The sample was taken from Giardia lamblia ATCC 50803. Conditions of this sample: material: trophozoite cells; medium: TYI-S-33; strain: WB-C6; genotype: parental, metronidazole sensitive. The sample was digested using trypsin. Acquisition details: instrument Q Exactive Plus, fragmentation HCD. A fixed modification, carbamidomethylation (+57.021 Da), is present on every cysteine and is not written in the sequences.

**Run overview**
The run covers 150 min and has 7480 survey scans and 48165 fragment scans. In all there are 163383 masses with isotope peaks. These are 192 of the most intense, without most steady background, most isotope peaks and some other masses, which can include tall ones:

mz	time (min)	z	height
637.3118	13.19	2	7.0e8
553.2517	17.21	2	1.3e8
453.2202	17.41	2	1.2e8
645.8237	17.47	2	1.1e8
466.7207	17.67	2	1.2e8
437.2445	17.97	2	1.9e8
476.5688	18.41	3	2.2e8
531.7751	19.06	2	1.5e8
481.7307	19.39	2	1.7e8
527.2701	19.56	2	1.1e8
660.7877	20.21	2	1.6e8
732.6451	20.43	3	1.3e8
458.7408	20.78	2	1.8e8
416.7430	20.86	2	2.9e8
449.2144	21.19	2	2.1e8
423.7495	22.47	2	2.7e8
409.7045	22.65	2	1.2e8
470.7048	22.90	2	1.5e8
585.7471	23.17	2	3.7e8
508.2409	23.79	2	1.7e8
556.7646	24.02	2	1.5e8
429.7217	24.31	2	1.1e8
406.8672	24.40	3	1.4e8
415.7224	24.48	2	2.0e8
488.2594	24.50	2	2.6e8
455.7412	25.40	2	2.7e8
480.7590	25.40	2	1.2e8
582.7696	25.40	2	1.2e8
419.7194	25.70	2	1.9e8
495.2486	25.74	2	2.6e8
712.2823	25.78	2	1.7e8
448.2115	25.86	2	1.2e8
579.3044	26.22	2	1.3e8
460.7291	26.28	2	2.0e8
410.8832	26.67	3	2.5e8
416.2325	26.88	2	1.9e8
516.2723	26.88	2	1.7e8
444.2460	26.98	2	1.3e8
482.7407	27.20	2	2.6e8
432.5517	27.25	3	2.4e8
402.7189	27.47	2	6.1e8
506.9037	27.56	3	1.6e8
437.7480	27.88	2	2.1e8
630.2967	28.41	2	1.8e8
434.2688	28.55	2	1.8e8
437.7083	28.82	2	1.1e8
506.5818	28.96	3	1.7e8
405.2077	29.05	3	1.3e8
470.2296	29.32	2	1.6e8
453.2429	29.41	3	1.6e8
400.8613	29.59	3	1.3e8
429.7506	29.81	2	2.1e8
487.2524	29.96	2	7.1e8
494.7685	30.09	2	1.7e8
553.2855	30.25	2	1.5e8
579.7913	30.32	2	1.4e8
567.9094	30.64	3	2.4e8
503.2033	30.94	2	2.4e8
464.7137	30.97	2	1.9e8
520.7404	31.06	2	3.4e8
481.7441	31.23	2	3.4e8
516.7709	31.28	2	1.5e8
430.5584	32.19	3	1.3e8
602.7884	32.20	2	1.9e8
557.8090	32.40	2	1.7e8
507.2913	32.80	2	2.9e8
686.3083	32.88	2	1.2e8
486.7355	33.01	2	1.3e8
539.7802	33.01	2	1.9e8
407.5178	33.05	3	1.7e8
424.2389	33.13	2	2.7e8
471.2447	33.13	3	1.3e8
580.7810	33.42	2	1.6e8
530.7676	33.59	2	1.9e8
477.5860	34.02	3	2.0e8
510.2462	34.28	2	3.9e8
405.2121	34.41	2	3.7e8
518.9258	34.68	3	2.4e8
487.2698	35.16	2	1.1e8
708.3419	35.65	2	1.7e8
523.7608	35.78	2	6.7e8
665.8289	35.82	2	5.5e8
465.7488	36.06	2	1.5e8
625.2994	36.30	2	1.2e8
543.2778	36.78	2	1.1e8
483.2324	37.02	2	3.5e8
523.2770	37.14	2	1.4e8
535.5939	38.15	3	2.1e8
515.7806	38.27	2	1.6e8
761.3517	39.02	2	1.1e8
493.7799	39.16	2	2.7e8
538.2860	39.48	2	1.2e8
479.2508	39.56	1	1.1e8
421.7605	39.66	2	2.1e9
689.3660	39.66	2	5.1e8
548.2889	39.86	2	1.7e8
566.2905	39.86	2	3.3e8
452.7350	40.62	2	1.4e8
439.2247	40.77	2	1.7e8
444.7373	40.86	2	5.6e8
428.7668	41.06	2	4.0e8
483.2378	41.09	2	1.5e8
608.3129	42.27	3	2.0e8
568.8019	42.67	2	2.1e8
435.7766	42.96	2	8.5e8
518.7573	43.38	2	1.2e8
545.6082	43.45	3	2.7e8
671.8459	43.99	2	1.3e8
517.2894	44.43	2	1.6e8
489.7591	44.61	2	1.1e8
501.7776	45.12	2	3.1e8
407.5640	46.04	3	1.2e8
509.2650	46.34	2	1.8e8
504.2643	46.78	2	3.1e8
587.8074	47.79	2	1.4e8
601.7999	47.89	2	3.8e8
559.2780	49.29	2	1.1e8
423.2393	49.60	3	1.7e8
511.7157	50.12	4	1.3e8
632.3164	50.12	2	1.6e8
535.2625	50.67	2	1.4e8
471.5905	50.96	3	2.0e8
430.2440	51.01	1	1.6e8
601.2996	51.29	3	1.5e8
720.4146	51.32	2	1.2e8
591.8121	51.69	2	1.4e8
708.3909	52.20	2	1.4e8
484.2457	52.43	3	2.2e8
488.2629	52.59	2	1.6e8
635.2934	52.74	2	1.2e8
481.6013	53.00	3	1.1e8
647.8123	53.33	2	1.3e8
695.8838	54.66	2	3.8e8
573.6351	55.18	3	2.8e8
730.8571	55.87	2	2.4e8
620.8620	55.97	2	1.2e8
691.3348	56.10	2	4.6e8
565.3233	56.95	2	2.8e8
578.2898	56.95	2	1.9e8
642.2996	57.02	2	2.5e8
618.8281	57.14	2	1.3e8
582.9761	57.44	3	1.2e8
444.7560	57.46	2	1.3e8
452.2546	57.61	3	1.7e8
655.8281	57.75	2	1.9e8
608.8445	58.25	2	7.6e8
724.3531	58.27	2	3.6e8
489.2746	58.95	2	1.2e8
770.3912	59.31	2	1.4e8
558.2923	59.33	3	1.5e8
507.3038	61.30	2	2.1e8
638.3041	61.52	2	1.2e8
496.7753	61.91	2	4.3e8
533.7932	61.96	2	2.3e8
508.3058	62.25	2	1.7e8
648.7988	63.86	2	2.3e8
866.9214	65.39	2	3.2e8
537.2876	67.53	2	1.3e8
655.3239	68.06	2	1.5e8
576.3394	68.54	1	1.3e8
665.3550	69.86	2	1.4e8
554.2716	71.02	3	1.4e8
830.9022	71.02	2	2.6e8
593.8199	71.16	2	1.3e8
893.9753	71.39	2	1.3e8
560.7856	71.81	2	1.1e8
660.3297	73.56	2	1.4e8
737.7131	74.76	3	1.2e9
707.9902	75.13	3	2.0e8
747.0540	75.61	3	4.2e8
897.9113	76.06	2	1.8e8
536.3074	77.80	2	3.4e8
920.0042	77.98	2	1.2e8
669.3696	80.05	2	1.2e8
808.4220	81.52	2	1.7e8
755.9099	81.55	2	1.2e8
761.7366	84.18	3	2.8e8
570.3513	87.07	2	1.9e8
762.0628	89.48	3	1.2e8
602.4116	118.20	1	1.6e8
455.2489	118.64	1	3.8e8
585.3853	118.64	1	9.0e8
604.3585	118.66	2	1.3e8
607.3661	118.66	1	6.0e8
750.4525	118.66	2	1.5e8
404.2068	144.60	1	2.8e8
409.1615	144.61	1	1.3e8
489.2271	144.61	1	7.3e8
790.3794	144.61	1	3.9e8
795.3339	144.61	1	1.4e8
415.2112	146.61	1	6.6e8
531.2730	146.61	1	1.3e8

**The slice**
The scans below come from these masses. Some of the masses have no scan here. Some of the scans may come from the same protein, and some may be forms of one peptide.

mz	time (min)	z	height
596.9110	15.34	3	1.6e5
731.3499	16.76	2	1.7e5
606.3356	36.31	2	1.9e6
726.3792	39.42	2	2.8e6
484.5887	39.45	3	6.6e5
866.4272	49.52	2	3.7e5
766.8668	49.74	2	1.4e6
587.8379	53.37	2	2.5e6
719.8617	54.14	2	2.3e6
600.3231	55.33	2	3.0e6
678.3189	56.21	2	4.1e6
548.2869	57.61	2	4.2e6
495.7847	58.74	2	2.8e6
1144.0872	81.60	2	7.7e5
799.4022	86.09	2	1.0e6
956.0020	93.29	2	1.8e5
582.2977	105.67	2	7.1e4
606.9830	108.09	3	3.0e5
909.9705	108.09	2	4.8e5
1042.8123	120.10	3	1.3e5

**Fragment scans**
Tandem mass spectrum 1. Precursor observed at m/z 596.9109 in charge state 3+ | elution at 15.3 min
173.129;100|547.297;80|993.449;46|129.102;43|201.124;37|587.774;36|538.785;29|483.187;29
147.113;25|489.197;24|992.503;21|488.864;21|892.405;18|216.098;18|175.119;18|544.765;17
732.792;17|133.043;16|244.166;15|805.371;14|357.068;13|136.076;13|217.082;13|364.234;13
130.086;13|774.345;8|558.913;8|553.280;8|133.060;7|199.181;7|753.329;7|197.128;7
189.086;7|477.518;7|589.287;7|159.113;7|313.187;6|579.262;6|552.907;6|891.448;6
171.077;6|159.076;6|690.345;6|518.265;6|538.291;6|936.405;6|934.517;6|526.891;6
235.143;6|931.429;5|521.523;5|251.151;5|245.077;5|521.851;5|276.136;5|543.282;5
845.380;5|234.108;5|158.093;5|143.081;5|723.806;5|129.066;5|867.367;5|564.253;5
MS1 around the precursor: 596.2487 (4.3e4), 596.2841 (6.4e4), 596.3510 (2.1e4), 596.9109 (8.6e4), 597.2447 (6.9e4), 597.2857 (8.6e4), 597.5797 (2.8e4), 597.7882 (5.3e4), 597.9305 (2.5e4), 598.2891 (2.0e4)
Possible identities: none found

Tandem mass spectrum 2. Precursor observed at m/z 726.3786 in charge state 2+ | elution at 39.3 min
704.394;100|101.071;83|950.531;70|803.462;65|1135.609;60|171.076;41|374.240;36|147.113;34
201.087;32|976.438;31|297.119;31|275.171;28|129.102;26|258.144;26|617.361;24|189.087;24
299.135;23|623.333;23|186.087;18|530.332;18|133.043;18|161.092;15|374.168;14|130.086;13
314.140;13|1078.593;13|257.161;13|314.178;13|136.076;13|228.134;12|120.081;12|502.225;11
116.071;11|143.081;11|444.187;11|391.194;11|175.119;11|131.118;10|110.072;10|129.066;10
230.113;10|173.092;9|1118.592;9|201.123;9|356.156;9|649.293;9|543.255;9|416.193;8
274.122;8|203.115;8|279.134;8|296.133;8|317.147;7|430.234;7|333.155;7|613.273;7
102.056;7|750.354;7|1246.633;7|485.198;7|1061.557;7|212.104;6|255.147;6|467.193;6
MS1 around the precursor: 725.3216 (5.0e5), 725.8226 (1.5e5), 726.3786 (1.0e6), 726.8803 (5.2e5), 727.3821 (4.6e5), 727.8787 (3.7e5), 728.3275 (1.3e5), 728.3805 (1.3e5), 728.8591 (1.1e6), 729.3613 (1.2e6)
Possible identities:
* STQGQFVSSGVVQK - confident
Source protein: Proteasome subunit beta (GL50803_0012949, A8BS68)
Peak labels:
704.394;100 = y(7)|101.071;83 = Imm-Q|950.531;70 = y(9)|803.462;65 = y(8)|1135.609;60 = y(11)|171.076;41 = b(2)-18|374.240;36 = y(3)|147.113;34 = y(1)
201.087;32 = none|976.438;31 = none|297.119;31 = none|275.171;28 = y(2)|129.102;26 = y(1)-18|258.144;26 = y(2)-17|617.361;24 = y(6)|189.087;24 = b(2)
299.135;23 = b(3)-18|623.333;23 = y(12)-18(2+)|186.087;18 = internal QG|530.332;18 = y(5)|133.043;18 = none|161.092;15 = a(2)|374.168;14 = b(4)|130.086;13 = y(1)-17
314.140;13 = none|1078.593;13 = y(10)|257.161;13 = y(2)-18|314.178;13 = none|136.076;13 = none|228.134;12 = internal VQ|120.081;12 = Imm-F|502.225;11 = b(5)
116.071;11 = none|143.081;11 = none|444.187;11 = none|391.194;11 = none|175.119;11 = none|131.118;10 = none|110.072;10 = none|129.066;10 = none
230.113;10 = internal TQ|173.092;9 = none|1118.592;9 = y(11)-17|201.123;9 = none|356.156;9 = b(4)-18|649.293;9 = b(6)|543.255;9 = none|416.193;8 = none
274.122;8 = none|203.115;8 = none|279.134;8 = none|296.133;8 = none|317.147;7 = b(3)|430.234;7 = none|333.155;7 = internal GQF|613.273;7 = none
102.056;7 = none|750.354;7 = none|1246.633;7 = y(12)-17|485.198;7 = b(5)-17|1061.557;7 = y(10)-17|212.104;6 = internal TQ-18|255.147;6 = none|467.193;6 = none

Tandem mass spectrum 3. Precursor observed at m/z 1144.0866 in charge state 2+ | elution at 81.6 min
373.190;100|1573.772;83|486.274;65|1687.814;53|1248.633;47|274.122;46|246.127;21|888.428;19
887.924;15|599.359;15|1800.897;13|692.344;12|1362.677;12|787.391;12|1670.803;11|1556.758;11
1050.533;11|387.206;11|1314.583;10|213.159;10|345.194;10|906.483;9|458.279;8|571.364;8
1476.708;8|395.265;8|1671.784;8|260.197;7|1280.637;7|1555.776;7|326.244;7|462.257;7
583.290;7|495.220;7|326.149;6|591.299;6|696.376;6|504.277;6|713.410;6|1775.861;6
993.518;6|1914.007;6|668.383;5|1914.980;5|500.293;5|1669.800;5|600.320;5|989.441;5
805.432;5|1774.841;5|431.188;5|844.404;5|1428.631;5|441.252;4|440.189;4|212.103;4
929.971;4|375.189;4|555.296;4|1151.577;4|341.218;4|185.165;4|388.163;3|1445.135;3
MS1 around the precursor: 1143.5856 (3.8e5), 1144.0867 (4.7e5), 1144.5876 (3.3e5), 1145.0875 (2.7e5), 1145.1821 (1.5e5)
Possible identities:
* CLVLINPNNPTGSTLTESDIK with an M+1 precursor - confident
Source protein: Alanine aminotransferase (GL50803_0016363, A8BP13)
Peak labels:
373.190;100 = b(3)|1573.772;83 = y(15)|486.274;65 = b(4)|1687.814;53 = y(16)|1248.633;47 = y(12)|274.122;46 = b(2)|246.127;21 = a(2)|888.428;19 = none
887.924;15 = none|599.359;15 = b(5)|1800.897;13 = y(17)|692.344;12 = y(6)|1362.677;12 = y(13)|787.391;12 = y(15)(2+)|1670.803;11 = y(16)-17|1556.758;11 = y(15)-17
1050.533;11 = y(10)|387.206;11 = none|1314.583;10 = none|213.159;10 = internal LV|345.194;10 = a(3)|906.483;9 = y(8)|458.279;8 = a(4)|571.364;8 = a(5)
1476.708;8 = y(14)|395.265;8 = none|1671.784;8 = none|260.197;7 = y(2)|1280.637;7 = none|1555.776;7 = y(15)-18|326.244;7 = internal LVL|462.257;7 = y(4)
583.290;7 = none|495.220;7 = none|326.149;6 = internal NPN|591.299;6 = y(5)|696.376;6 = b(6)-17|504.277;6 = none|713.410;6 = b(6)|1775.861;6 = none
993.518;6 = y(9)|1914.007;6 = none|668.383;5 = none|1914.980;5 = none|500.293;5 = none|1669.800;5 = y(16)-18|600.320;5 = none|989.441;5 = none
805.432;5 = y(7)|1774.841;5 = none|431.188;5 = none|844.404;5 = y(16)(2+)|1428.631;5 = none|441.252;4 = none|440.189;4 = internal NPNN|212.103;4 = internal NP
929.971;4 = none|375.189;4 = none|555.296;4 = none|1151.577;4 = y(11)|341.218;4 = internal LIN|185.165;4 = internal LV-28|388.163;3 = none|1445.135;3 = none

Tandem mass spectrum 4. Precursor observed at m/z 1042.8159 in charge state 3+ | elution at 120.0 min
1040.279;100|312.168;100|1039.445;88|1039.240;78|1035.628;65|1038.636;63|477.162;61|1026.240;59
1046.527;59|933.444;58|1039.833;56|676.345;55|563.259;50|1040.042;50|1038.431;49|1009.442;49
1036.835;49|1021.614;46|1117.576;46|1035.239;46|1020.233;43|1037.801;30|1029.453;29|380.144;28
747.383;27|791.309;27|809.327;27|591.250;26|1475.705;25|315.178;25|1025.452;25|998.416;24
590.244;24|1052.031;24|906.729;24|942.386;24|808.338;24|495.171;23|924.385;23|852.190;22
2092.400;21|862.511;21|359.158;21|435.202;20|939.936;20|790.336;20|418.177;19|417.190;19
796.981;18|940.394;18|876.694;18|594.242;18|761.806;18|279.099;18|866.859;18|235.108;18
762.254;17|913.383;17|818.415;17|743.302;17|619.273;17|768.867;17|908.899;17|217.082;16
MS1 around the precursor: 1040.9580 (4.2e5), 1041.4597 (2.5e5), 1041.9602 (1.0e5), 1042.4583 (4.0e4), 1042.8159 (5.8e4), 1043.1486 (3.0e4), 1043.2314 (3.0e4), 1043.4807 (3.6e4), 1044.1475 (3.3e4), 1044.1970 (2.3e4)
Possible identities:
* EVSYDLDESNEWALTQEALDAALQQCK - probable
Source protein: Alanine aminotransferase (GL50803_0016363, A8BP13)
Peak labels:
1040.279;100 = none|312.168;100 = none|1039.445;88 = none|1039.240;78 = none|1035.628;65 = none|1038.636;63 = none|477.162;61 = none|1026.240;59 = none
1046.527;59 = y(9)|933.444;58 = y(8)|1039.833;56 = none|676.345;55 = y(5)|563.259;50 = y(4)|1040.042;50 = none|1038.431;49 = b(9)|1009.442;49 = none
1036.835;49 = none|1021.614;46 = none|1117.576;46 = y(10)|1035.239;46 = none|1020.233;43 = none|1037.801;30 = none|1029.453;29 = none|380.144;28 = none
747.383;27 = y(6)|791.309;27 = none|809.327;27 = none|591.250;26 = none|1475.705;25 = y(13)|315.178;25 = none|1025.452;25 = none|998.416;24 = none
590.244;24 = none|1052.031;24 = none|906.729;24 = none|942.386;24 = none|808.338;24 = none|495.171;23 = none|924.385;23 = none|852.190;22 = none
2092.400;21 = none|862.511;21 = none|359.158;21 = internal TQE|435.202;20 = y(3)|939.936;20 = none|790.336;20 = none|418.177;19 = y(3)-17|417.190;19 = y(3)-18
796.981;18 = none|940.394;18 = none|876.694;18 = none|594.242;18 = b(5)|761.806;18 = none|279.099;18 = none|866.859;18 = none|235.108;18 = none
762.254;17 = none|913.383;17 = none|818.415;17 = y(7)|743.302;17 = none|619.273;17 = none|768.867;17 = none|908.899;17 = none|217.082;16 = none

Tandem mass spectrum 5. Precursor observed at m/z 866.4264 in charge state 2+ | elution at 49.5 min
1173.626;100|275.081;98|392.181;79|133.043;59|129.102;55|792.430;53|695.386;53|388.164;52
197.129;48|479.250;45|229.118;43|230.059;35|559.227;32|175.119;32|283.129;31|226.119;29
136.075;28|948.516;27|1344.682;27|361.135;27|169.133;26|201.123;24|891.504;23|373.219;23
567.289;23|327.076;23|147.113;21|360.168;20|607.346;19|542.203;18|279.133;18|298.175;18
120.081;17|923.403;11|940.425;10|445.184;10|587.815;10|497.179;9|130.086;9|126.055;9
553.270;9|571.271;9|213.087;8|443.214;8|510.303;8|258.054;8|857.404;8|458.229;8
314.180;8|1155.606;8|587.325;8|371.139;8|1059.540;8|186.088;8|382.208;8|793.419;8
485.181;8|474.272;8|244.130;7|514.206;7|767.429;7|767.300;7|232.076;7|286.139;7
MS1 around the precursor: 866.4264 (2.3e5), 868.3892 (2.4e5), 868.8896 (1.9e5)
Possible identities:
* CNLGNPQGVGQKPVTY - confident
Source protein: Alanine aminotransferase (GL50803_0016363, A8BP13)
Peak labels:
1173.626;100 = y(11)|275.081;98 = b(2)|392.181;79 = none|133.043;59 = a(1)|129.102;55 = none|792.430;53 = y(7)|695.386;53 = none|388.164;52 = b(3)
197.129;48 = internal PV|479.250;45 = y(4)|229.118;43 = none|230.059;35 = none|559.227;32 = b(5)|175.119;32 = none|283.129;31 = y(2)|226.119;29 = internal PQ
136.075;28 = Imm-Y|948.516;27 = y(9)|1344.682;27 = y(13)|361.135;27 = none|169.133;26 = internal PV-28|201.123;24 = internal VT|891.504;23 = y(8)|373.219;23 = none
567.289;23 = internal PQGVGQ|327.076;23 = none|147.113;21 = none|360.168;20 = a(3)|607.346;19 = y(5)|542.203;18 = b(5)-17|279.133;18 = none|298.175;18 = internal PVT
120.081;17 = none|923.403;11 = b(9)-17|940.425;10 = b(9)|445.184;10 = b(4)|587.815;10 = none|497.179;9 = none|130.086;9 = none|126.055;9 = none
553.270;9 = none|571.271;9 = none|213.087;8 = none|443.214;8 = none|510.303;8 = none|258.054;8 = b(2)-17|857.404;8 = none|458.229;8 = none
314.180;8 = internal GQK|1155.606;8 = y(11)-18|587.325;8 = y(11)(2+)|371.139;8 = b(3)-17|1059.540;8 = y(10)-17|186.088;8 = internal QG|382.208;8 = internal LGNP|793.419;8 = none
485.181;8 = none|474.272;8 = none|244.130;7 = none|514.206;7 = none|767.429;7 = none|767.300;7 = b(7)-17|232.076;7 = none|286.139;7 = none

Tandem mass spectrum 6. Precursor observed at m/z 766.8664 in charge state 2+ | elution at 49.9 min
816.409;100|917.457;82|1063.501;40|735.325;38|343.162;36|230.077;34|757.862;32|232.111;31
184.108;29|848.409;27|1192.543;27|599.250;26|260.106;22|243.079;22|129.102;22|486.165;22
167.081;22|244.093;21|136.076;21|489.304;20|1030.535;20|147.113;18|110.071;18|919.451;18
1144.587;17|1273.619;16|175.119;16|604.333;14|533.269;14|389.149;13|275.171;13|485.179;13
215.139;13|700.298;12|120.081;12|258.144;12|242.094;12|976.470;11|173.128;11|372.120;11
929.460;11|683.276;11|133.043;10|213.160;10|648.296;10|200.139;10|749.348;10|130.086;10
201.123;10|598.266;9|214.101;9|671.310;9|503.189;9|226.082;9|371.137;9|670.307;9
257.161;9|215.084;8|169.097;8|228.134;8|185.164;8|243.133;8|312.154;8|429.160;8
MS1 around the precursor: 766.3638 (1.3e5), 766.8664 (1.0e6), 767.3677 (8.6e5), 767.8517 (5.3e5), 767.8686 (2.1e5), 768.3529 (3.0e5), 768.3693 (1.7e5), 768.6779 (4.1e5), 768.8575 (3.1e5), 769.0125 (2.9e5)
Possible identities:
* QMENITPDDTLQK - confident
Source protein: Uncharacterized protein (GL50803_0016678, A8BCD1)
Peak labels:
816.409;100 = y(7)|917.457;82 = y(8)|1063.501;40 = none|735.325;38 = none|343.162;36 = none|230.077;34 = none|757.862;32 = prec-18(2+)|232.111;31 = a(2)
184.108;29 = none|848.409;27 = none|1192.543;27 = none|599.250;26 = b(5)-17|260.106;22 = b(2)|243.079;22 = b(2)-17|129.102;22 = y(1)-18|486.165;22 = b(4)-17
167.081;22 = none|244.093;21 = internal EN|136.076;21 = none|489.304;20 = y(4)|1030.535;20 = y(9)|147.113;18 = y(1)|110.071;18 = none|919.451;18 = none
1144.587;17 = y(10)|1273.619;16 = y(11)|175.119;16 = none|604.333;14 = y(5)|533.269;14 = none|389.149;13 = b(3)|275.171;13 = y(2)|485.179;13 = b(4)-18
215.139;13 = internal IT|700.298;12 = b(6)-17|120.081;12 = none|258.144;12 = y(2)-17|242.094;12 = b(2)-18|976.470;11 = none|173.128;11 = none|372.120;11 = b(3)-17
929.460;11 = none|683.276;11 = none|133.043;10 = none|213.160;10 = none|648.296;10 = none|200.139;10 = internal NI-28|749.348;10 = none|130.086;10 = y(1)-17
201.123;10 = none|598.266;9 = b(5)-18|214.101;9 = none|671.310;9 = none|503.189;9 = b(4)|226.082;9 = internal EN-18|371.137;9 = b(3)-18|670.307;9 = internal PDDTLQ
257.161;9 = y(2)-18|215.084;8 = none|169.097;8 = none|228.134;8 = internal NI|185.164;8 = none|243.133;8 = none|312.154;8 = none|429.160;8 = internal TPDD

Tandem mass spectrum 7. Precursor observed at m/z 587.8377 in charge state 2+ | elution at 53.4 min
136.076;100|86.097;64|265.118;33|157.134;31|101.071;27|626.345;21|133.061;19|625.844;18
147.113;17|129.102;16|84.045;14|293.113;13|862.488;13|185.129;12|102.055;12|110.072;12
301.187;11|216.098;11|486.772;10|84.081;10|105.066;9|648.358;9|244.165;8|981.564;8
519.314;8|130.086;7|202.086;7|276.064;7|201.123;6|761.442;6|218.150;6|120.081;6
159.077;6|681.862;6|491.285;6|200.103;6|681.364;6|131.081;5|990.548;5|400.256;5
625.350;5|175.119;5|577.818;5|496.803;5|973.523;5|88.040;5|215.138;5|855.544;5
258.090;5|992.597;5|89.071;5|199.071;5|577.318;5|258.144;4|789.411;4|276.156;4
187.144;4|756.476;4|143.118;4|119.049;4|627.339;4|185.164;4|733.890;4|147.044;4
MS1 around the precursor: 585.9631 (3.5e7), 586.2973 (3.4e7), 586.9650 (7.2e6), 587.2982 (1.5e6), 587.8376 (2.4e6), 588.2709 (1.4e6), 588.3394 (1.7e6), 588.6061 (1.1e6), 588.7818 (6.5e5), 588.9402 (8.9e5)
Possible identities:
* ALQTLESTIAK - confident
Source protein: Uncharacterized protein (GL50803_0016678, A8BCD1)
Peak labels:
136.076;100 = none|86.097;64 = Imm-L/I|265.118;33 = none|157.134;31 = a(2)|101.071;27 = Imm-Q|626.345;21 = none|133.061;19 = none|625.844;18 = none
147.113;17 = y(1)|129.102;16 = y(1)-18|84.045;14 = Imm-E-18|293.113;13 = none|862.488;13 = y(8)|185.129;12 = b(2)|102.055;12 = Imm-E|110.072;12 = none
301.187;11 = none|216.098;11 = none|486.772;10 = y(9)-18(2+)|84.081;10 = Imm-K-17|105.066;9 = none|648.358;9 = y(6)|244.165;8 = none|981.564;8 = none
519.314;8 = y(5)|130.086;7 = y(1)-17|202.086;7 = none|276.064;7 = none|201.123;6 = y(2)-17|761.442;6 = y(7)|218.150;6 = y(2)|120.081;6 = none
159.077;6 = none|681.862;6 = none|491.285;6 = none|200.103;6 = none|681.364;6 = none|131.081;5 = none|990.548;5 = y(9)|400.256;5 = none
625.350;5 = none|175.119;5 = none|577.818;5 = none|496.803;5 = none|973.523;5 = y(9)-17|88.040;5 = none|215.138;5 = none|855.544;5 = none
258.090;5 = none|992.597;5 = none|89.071;5 = none|199.071;5 = none|577.318;5 = none|258.144;4 = none|789.411;4 = none|276.156;4 = none
187.144;4 = none|756.476;4 = none|143.118;4 = none|119.049;4 = none|627.339;4 = none|185.164;4 = none|733.890;4 = none|147.044;4 = none

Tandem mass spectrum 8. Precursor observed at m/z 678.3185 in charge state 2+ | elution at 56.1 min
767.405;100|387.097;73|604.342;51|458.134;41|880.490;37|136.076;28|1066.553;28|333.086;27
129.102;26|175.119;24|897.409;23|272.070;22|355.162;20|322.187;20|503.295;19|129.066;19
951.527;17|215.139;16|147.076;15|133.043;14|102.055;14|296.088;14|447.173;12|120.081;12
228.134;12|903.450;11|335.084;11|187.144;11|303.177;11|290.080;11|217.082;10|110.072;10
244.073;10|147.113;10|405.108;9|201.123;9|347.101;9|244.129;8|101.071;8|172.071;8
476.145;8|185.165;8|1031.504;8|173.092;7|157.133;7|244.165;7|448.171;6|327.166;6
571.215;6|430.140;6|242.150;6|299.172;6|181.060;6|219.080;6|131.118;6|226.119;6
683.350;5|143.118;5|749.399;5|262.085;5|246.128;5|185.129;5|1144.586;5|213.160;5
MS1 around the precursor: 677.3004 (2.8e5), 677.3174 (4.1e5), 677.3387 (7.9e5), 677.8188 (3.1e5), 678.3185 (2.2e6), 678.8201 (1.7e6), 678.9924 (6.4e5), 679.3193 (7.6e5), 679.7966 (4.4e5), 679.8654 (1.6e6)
Possible identities:
* ECDALYTSLQR - confident
Source protein: Alanine aminotransferase (GL50803_0016363, A8BP13)
Peak labels:
767.405;100 = y(6)|387.097;73 = b(3)-18|604.342;51 = y(5)|458.134;41 = b(4)-18|880.490;37 = y(7)|136.076;28 = Imm-Y|1066.553;28 = y(9)|333.086;27 = none
129.102;26 = none|175.119;24 = y(1)|897.409;23 = none|272.070;22 = b(2)-18|355.162;20 = none|322.187;20 = none|503.295;19 = y(4)|129.066;19 = none
951.527;17 = y(8)|215.139;16 = none|147.076;15 = none|133.043;14 = Imm-C(cam)|102.055;14 = a(1)|296.088;14 = none|447.173;12 = none|120.081;12 = none
228.134;12 = none|903.450;11 = none|335.084;11 = none|187.144;11 = none|303.177;11 = y(2)|290.080;11 = b(2)|217.082;10 = none|110.072;10 = none
244.073;10 = none|147.113;10 = none|405.108;9 = b(3)|201.123;9 = internal SL|347.101;9 = internal CDA|244.129;8 = none|101.071;8 = Imm-Q|172.071;8 = none
476.145;8 = b(4)|185.165;8 = none|1031.504;8 = none|173.092;7 = none|157.133;7 = internal AL-28|244.165;7 = none|448.171;6 = none|327.166;6 = none
571.215;6 = b(5)-18|430.140;6 = none|242.150;6 = internal LQ|299.172;6 = none|181.060;6 = none|219.080;6 = none|131.118;6 = none|226.119;6 = none
683.350;5 = none|143.118;5 = none|749.399;5 = y(6)-18|262.085;5 = a(2)|246.128;5 = none|185.129;5 = internal AL|1144.586;5 = none|213.160;5 = none

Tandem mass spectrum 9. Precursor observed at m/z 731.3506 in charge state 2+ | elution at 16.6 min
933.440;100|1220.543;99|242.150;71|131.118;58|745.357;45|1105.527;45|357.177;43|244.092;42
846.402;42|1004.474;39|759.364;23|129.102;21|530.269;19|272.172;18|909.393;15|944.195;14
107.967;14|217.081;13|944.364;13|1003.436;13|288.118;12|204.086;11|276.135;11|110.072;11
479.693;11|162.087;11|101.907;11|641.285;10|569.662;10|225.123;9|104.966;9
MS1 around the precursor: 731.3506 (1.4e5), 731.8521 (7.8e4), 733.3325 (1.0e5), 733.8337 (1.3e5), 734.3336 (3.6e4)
Possible identities:
* LQDTASTSQGSNPR - confident
Source protein: Uncharacterized protein (GL50803_0016089, A8B3M6)
Peak labels:
933.440;100 = y(9)|1220.543;99 = y(12)|242.150;71 = b(2)|131.118;58 = none|745.357;45 = y(7)|1105.527;45 = y(11)|357.177;43 = b(3)|244.092;42 = internal QD
846.402;42 = y(8)|1004.474;39 = y(10)|759.364;23 = none|129.102;21 = none|530.269;19 = y(5)|272.172;18 = y(2)|909.393;15 = none|944.195;14 = none
107.967;14 = none|217.081;13 = internal DT|944.364;13 = none|1003.436;13 = none|288.118;12 = internal DTA|204.086;11 = none|276.135;11 = none|110.072;11 = none
479.693;11 = none|162.087;11 = none|101.907;11 = none|641.285;10 = none|569.662;10 = none|225.123;9 = b(2)-17|104.966;9 = none

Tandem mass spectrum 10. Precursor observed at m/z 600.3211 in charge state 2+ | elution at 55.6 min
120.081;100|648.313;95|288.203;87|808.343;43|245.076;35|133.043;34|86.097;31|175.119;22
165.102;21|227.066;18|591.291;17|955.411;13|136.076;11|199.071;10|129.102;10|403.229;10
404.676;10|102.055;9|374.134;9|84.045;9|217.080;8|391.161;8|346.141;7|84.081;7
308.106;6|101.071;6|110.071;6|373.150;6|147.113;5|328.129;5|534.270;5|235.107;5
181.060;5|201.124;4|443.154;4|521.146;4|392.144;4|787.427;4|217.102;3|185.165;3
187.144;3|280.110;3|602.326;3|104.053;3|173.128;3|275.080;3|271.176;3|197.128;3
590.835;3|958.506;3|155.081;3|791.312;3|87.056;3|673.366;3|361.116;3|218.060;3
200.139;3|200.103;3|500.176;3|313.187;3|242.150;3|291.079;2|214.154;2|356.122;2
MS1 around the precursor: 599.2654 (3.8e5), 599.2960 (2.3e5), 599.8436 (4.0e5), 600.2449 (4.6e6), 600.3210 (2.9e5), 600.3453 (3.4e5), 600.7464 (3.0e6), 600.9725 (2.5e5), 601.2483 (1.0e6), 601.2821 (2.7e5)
Possible identities:
* QLQDLEGQLR - possible
Source protein: Prefoldin subunit (GL50803_00112870, A8B4X7), if the peptide is right
Peak labels:
120.081;100 = none|648.313;95 = none|288.203;87 = y(2)|808.343;43 = none|245.076;35 = none|133.043;34 = none|86.097;31 = Imm-L/I|175.119;22 = y(1)
165.102;21 = none|227.066;18 = none|591.291;17 = none|955.411;13 = none|136.076;11 = none|199.071;10 = none|129.102;10 = none|403.229;10 = none
404.676;10 = none|102.055;9 = Imm-E|374.134;9 = none|84.045;9 = Imm-E-18|217.080;8 = none|391.161;8 = none|346.141;7 = none|84.081;7 = none
308.106;6 = none|101.071;6 = a(1)|110.071;6 = none|373.150;6 = none|147.113;5 = none|328.129;5 = none|534.270;5 = none|235.107;5 = none
181.060;5 = none|201.124;4 = none|443.154;4 = none|521.146;4 = none|392.144;4 = none|787.427;4 = none|217.102;3 = none|185.165;3 = none
187.144;3 = none|280.110;3 = none|602.326;3 = y(5)|104.053;3 = none|173.128;3 = none|275.080;3 = none|271.176;3 = y(2)-17|197.128;3 = none
590.835;3 = none|958.506;3 = none|155.081;3 = none|791.312;3 = none|87.056;3 = none|673.366;3 = none|361.116;3 = none|218.060;3 = none
200.139;3 = none|200.103;3 = none|500.176;3 = none|313.187;3 = none|242.150;3 = b(2)|291.079;2 = none|214.154;2 = a(2)|356.122;2 = none
Another precursor seems to contribute: EDFCGGMDIR, charge 2, m/z 600.25; its peaks: 245.076 (b(2)); 392.144 (b(3)); 403.229 (y(3)); 534.270 (y(4)); 591.291 (y(5)); 648.313 (y(6)); 808.343 (y(7)); 955.411 (y(8))

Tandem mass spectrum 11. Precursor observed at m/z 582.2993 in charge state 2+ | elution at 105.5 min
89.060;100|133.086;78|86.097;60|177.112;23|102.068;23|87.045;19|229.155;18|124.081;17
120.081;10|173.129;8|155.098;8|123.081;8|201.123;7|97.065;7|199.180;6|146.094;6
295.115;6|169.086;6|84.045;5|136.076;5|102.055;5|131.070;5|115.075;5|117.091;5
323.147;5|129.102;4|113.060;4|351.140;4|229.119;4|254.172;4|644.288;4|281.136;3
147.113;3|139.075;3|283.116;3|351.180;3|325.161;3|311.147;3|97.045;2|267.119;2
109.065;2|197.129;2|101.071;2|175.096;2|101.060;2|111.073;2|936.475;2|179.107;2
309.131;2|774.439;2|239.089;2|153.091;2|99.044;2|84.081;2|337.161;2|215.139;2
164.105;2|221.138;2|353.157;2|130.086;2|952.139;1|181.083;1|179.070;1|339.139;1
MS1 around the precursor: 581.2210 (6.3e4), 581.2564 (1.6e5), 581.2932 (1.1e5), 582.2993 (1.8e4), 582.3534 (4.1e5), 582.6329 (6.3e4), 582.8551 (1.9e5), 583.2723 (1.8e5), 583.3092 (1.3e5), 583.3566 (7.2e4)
Possible identities: not identified

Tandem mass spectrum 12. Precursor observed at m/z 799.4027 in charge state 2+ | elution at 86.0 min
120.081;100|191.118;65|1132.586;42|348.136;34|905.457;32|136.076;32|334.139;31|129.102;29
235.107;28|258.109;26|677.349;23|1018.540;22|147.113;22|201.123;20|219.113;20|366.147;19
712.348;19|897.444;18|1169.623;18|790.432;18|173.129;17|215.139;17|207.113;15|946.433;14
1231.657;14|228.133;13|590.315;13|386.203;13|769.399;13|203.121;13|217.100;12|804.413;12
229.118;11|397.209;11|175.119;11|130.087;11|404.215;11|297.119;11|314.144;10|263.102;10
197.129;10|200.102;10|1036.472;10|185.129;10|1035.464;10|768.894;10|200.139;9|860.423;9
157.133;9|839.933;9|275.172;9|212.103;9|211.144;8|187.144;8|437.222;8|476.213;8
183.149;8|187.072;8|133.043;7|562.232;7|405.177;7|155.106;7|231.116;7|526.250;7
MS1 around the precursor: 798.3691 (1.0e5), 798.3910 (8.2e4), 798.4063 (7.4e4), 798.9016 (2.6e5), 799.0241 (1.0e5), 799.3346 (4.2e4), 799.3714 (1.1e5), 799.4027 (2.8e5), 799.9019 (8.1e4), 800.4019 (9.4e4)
Possible identities:
* FSMVNLDLSSVEQK with an M+1 precursor - confident
Source protein: Alanine aminotransferase (GL50803_0016363, A8BP13)
Peak labels:
120.081;100 = Imm-F|191.118;65 = none|1132.586;42 = y(10)|348.136;34 = b(3)-18|905.457;32 = y(8)|136.076;32 = none|334.139;31 = none|129.102;29 = y(1)-18
235.107;28 = b(2)|258.109;26 = internal EQ|677.349;23 = y(6)|1018.540;22 = y(9)|147.113;22 = y(1)|201.123;20 = internal LS|219.113;20 = none|366.147;19 = b(3)
712.348;19 = none|897.444;18 = none|1169.623;18 = none|790.432;18 = y(7)|173.129;17 = internal LS-28|215.139;17 = none|207.113;15 = a(2)|946.433;14 = none
1231.657;14 = y(11)|228.133;13 = internal NL|590.315;13 = y(5)|386.203;13 = y(3)-18|769.399;13 = none|203.121;13 = internal MV-28|217.100;12 = b(2)-18|804.413;12 = none
229.118;11 = internal LD|397.209;11 = none|175.119;11 = none|130.087;11 = y(1)-17|404.215;11 = y(3)|297.119;11 = none|314.144;10 = none|263.102;10 = none
197.129;10 = none|200.102;10 = none|1036.472;10 = none|185.129;10 = none|1035.464;10 = none|768.894;10 = none|200.139;9 = internal NL-28|860.423;9 = none
157.133;9 = none|839.933;9 = none|275.172;9 = y(2)|212.103;9 = none|211.144;8 = none|187.144;8 = none|437.222;8 = none|476.213;8 = none
183.149;8 = none|187.072;8 = none|133.043;7 = none|562.232;7 = b(5)-17|405.177;7 = none|155.106;7 = none|231.116;7 = internal MV|526.250;7 = none

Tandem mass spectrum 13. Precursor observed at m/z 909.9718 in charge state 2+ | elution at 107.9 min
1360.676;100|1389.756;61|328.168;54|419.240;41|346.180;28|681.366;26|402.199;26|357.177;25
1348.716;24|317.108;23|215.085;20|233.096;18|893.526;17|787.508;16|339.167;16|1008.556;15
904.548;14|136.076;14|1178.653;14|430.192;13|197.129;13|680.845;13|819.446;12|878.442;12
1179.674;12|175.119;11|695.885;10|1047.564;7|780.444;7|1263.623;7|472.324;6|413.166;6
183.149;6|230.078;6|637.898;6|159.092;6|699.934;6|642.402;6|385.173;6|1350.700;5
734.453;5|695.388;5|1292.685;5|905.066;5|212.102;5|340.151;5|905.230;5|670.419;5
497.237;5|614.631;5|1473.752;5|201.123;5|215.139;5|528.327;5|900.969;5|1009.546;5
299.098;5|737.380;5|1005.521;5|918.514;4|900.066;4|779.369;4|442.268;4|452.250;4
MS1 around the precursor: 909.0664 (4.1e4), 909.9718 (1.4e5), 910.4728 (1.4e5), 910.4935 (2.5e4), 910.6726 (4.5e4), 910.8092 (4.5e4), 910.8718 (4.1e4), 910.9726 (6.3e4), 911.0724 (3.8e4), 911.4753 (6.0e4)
Possible identities:
* MTILPSEEVMTDLLAR - confident
Source protein: Alanine aminotransferase (GL50803_0016363, A8BP13)
Peak labels:
1360.676;100 = y(12)|1389.756;61 = none|328.168;54 = b(3)-18|419.240;41 = none|346.180;28 = b(3)|681.366;26 = none|402.199;26 = none|357.177;25 = none
1348.716;24 = none|317.108;23 = none|215.085;20 = b(2)-18|233.096;18 = b(2)|893.526;17 = none|787.508;16 = none|339.167;16 = none|1008.556;15 = none
904.548;14 = none|136.076;14 = none|1178.653;14 = none|430.192;13 = none|197.129;13 = none|680.845;13 = y(12)(2+)|819.446;12 = y(7)|878.442;12 = none
1179.674;12 = none|175.119;11 = y(1)|695.885;10 = none|1047.564;7 = y(9)|780.444;7 = none|1263.623;7 = y(11)|472.324;6 = y(4)|413.166;6 = none
183.149;6 = none|230.078;6 = none|637.898;6 = none|159.092;6 = none|699.934;6 = none|642.402;6 = none|385.173;6 = none|1350.700;5 = none
734.453;5 = none|695.388;5 = none|1292.685;5 = none|905.066;5 = none|212.102;5 = none|340.151;5 = none|905.230;5 = none|670.419;5 = none
497.237;5 = none|614.631;5 = none|1473.752;5 = y(13)|201.123;5 = none|215.139;5 = none|528.327;5 = none|900.969;5 = prec-18(2+)|1009.546;5 = none
299.098;5 = none|737.380;5 = y(13)(2+)|1005.521;5 = none|918.514;4 = y(8)|900.066;4 = none|779.369;4 = none|442.268;4 = none|452.250;4 = none

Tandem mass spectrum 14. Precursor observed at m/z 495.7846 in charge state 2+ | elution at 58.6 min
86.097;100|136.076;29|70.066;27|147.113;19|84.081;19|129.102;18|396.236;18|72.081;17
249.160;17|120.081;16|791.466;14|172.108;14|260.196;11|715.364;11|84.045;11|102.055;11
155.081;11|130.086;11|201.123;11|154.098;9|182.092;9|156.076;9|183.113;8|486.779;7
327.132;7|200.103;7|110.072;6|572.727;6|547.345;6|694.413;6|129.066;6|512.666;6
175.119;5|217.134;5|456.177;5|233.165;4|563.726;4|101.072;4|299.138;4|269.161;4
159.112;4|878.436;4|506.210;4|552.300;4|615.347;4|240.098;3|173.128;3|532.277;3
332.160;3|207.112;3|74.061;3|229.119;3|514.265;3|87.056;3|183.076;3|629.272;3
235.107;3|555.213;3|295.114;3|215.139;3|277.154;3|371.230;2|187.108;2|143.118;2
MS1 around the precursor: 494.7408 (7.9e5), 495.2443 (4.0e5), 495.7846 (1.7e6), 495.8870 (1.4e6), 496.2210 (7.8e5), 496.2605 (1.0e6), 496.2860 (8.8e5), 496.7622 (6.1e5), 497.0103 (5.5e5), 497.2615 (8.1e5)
Possible identities:
* QAPFSSIIK - confident
Source protein: Alanine aminotransferase (GL50803_0016363, A8BP13)
Peak labels:
86.097;100 = Imm-L/I|136.076;29 = none|70.066;27 = Imm-P|147.113;19 = y(1)|84.081;19 = Imm-K-17|129.102;18 = y(1)-18|396.236;18 = y(7)(2+)|72.081;17 = none
249.160;17 = none|120.081;16 = Imm-F|791.466;14 = y(7)|172.108;14 = a(2)|260.196;11 = y(2)|715.364;11 = none|84.045;11 = Imm-Q-17|102.055;11 = none
155.081;11 = none|130.086;11 = y(1)-17|201.123;11 = internal SI|154.098;9 = none|182.092;9 = b(2)-18|156.076;9 = none|183.113;8 = internal SI-18|486.779;7 = prec-18(2+)
327.132;7 = none|200.103;7 = b(2)|110.072;6 = none|572.727;6 = none|547.345;6 = y(5)|694.413;6 = y(6)|129.066;6 = none|512.666;6 = none
175.119;5 = none|217.134;5 = none|456.177;5 = none|233.165;4 = none|563.726;4 = none|101.072;4 = a(1)|299.138;4 = none|269.161;4 = a(3)
159.112;4 = none|878.436;4 = none|506.210;4 = none|552.300;4 = none|615.347;4 = none|240.098;3 = none|173.128;3 = internal SI-28|532.277;3 = internal PFSSI
332.160;3 = internal PFS|207.112;3 = internal FS-28|74.061;3 = none|229.119;3 = none|514.265;3 = none|87.056;3 = none|183.076;3 = b(2)-17|629.272;3 = none
235.107;3 = internal FS|555.213;3 = none|295.114;3 = none|215.139;3 = none|277.154;3 = none|371.230;2 = none|187.108;2 = none|143.118;2 = none

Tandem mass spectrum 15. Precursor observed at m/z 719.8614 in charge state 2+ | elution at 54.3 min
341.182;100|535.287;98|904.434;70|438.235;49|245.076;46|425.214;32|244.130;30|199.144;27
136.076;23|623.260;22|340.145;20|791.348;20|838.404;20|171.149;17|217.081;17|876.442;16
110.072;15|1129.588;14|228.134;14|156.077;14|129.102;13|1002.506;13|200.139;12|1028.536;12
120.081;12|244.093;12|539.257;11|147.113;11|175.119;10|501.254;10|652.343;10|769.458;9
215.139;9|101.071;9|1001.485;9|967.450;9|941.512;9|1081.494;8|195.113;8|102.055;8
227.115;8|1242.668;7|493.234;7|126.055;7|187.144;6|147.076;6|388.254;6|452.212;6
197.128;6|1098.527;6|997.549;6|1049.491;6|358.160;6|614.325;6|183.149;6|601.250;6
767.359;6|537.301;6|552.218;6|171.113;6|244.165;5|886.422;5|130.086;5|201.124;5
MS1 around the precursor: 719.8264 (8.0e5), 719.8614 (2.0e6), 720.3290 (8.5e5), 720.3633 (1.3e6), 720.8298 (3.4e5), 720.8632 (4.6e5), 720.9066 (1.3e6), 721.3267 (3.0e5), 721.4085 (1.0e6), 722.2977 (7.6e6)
Possible identities:
* AMHPDAPALPPPPQ - confident
Source protein: Proteasome subunit beta (GL50803_0012949, A8BS68)
Peak labels:
341.182;100 = y(3)|535.287;98 = y(5)|904.434;70 = b(9)|438.235;49 = y(4)|245.076;46 = none|425.214;32 = none|244.130;30 = y(2)|199.144;27 = none
136.076;23 = none|623.260;22 = b(6)|340.145;20 = b(3)|791.348;20 = b(8)|838.404;20 = none|171.149;17 = none|217.081;17 = none|876.442;16 = a(9)
110.072;15 = Imm-H|1129.588;14 = none|228.134;14 = none|156.077;14 = none|129.102;13 = none|1002.506;13 = none|200.139;12 = none|1028.536;12 = none
120.081;12 = none|244.093;12 = none|539.257;11 = none|147.113;11 = none|175.119;10 = none|501.254;10 = b(10)(2+)|652.343;10 = none|769.458;9 = none
215.139;9 = none|101.071;9 = Imm-Q|1001.485;9 = b(10)|967.450;9 = none|941.512;9 = none|1081.494;8 = none|195.113;8 = internal PP|102.055;8 = none
227.115;8 = none|1242.668;7 = none|493.234;7 = none|126.055;7 = none|187.144;6 = none|147.076;6 = y(1)|388.254;6 = none|452.212;6 = internal PDAPA
197.128;6 = none|1098.527;6 = b(11)|997.549;6 = none|1049.491;6 = none|358.160;6 = none|614.325;6 = none|183.149;6 = none|601.250;6 = none
767.359;6 = none|537.301;6 = none|552.218;6 = b(5)|171.113;6 = none|244.165;5 = none|886.422;5 = b(9)-18|130.086;5 = none|201.124;5 = none

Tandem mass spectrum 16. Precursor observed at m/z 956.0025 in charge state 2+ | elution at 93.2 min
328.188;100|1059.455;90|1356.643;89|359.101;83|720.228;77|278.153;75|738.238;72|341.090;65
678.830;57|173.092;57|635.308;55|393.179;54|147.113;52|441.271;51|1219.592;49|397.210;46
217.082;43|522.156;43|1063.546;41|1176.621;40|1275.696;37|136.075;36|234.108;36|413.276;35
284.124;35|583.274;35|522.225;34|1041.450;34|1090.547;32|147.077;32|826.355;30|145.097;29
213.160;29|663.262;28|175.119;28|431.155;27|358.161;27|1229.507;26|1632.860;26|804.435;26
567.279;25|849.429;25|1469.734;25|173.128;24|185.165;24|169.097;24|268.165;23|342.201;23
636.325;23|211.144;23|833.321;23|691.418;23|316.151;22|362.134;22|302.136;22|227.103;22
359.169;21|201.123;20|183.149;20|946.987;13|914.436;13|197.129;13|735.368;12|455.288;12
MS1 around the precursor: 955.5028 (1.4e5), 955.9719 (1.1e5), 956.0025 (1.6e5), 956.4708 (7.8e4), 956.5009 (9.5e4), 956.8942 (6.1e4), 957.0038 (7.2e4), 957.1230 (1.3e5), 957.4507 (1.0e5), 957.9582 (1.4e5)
Possible identities:
* LVDLLHENELVLEDMK with an M+1 precursor - confident
Source protein: Prefoldin subunit (GL50803_00112870, A8B4X7)
Peak labels:
328.188;100 = b(3)|1059.455;90 = none|1356.643;89 = y(11)|359.101;83 = none|720.228;77 = none|278.153;75 = y(2)|738.238;72 = none|341.090;65 = none
678.830;57 = y(11)(2+)|173.092;57 = none|635.308;55 = y(5)|393.179;54 = y(3)|147.113;52 = y(1)|441.271;51 = b(4)|1219.592;49 = y(10)|397.210;46 = none
217.082;43 = none|522.156;43 = none|1063.546;41 = b(9)|1176.621;40 = b(10)|1275.696;37 = b(11)|136.075;36 = none|234.108;36 = none|413.276;35 = a(4)
284.124;35 = none|583.274;35 = none|522.225;34 = y(4)|1041.450;34 = none|1090.547;32 = y(9)|147.077;32 = none|826.355;30 = none|145.097;29 = none
213.160;29 = b(2)|663.262;28 = none|175.119;28 = none|431.155;27 = none|358.161;27 = internal LED|1229.507;26 = none|1632.860;26 = b(14)|804.435;26 = none
567.279;25 = none|849.429;25 = y(14)(2+)|1469.734;25 = y(12)|173.128;24 = none|185.165;24 = a(2)|169.097;24 = none|268.165;23 = none|342.201;23 = internal DLL
636.325;23 = none|211.144;23 = none|833.321;23 = none|691.418;23 = b(6)|316.151;22 = none|362.134;22 = none|302.136;22 = none|227.103;22 = none
359.169;21 = none|201.123;20 = none|183.149;20 = none|946.987;13 = prec-17(2+)|914.436;13 = none|197.129;13 = none|735.368;12 = y(12)(2+)|455.288;12 = internal ELVL

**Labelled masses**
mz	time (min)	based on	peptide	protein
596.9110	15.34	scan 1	not assigned	-
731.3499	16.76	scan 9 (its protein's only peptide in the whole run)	LQDTASTSQGSNPR	Uncharacterized protein (A8B3M6) (rests on one peptide)
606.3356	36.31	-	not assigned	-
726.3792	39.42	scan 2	STQGQFVSSGVVQK	Proteasome subunit beta (A8BS68)
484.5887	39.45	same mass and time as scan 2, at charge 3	STQGQFVSSGVVQK	Proteasome subunit beta (A8BS68)
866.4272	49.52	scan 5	CNLGNPQGVGQKPVTY	Alanine aminotransferase (A8BP13)
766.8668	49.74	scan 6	QMENITPDDTLQK	Uncharacterized protein (A8BCD1)
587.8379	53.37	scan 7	ALQTLESTIAK	Uncharacterized protein (A8BCD1)
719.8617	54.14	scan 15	AMHPDAPALPPPPQ	Proteasome subunit beta (A8BS68)
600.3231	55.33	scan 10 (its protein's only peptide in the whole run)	QLQDLEGQLR (only a guess)	Prefoldin subunit (A8B4X7), if the peptide is right (rests on one peptide)
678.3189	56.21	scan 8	ECDALYTSLQR	Alanine aminotransferase (A8BP13)
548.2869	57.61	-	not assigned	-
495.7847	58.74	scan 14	QAPFSSIIK	Alanine aminotransferase (A8BP13)
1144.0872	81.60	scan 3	CLVLINPNNPTGSTLTESDIK with an M+1 precursor	Alanine aminotransferase (A8BP13)
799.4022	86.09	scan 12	FSMVNLDLSSVEQK with an M+1 precursor	Alanine aminotransferase (A8BP13)
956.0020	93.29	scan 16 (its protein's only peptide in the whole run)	LVDLLHENELVLEDMK with an M+1 precursor	Prefoldin subunit (A8B4X7) (rests on one peptide)
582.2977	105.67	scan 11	not assigned	-
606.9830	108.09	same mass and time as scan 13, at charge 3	MTILPSEEVMTDLLAR	Alanine aminotransferase (A8BP13)
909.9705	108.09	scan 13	MTILPSEEVMTDLLAR	Alanine aminotransferase (A8BP13)
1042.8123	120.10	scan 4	EVSYDLDESNEWALTQEALDAALQQCK	Alanine aminotransferase (A8BP13)

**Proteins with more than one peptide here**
- Scans 2 and 15: 2 peptides of Proteasome subunit beta (GL50803_0012949, A8BS68). These scans cover residues 102-115 and 281-294 of its 294 residues.
- Scans 3, 4, 5, 8, 12, 13 and 14: 7 peptides of Alanine aminotransferase (GL50803_0016363, A8BP13). These scans cover residues 21-34, 39-63, 181-207, 215-235, 358-368 and 448-463 of its 479 residues.
- Scans 6 and 7: 2 peptides of Uncharacterized protein (GL50803_0016678, A8BCD1). These scans cover residues 155-167 and 189-199 of its 326 residues.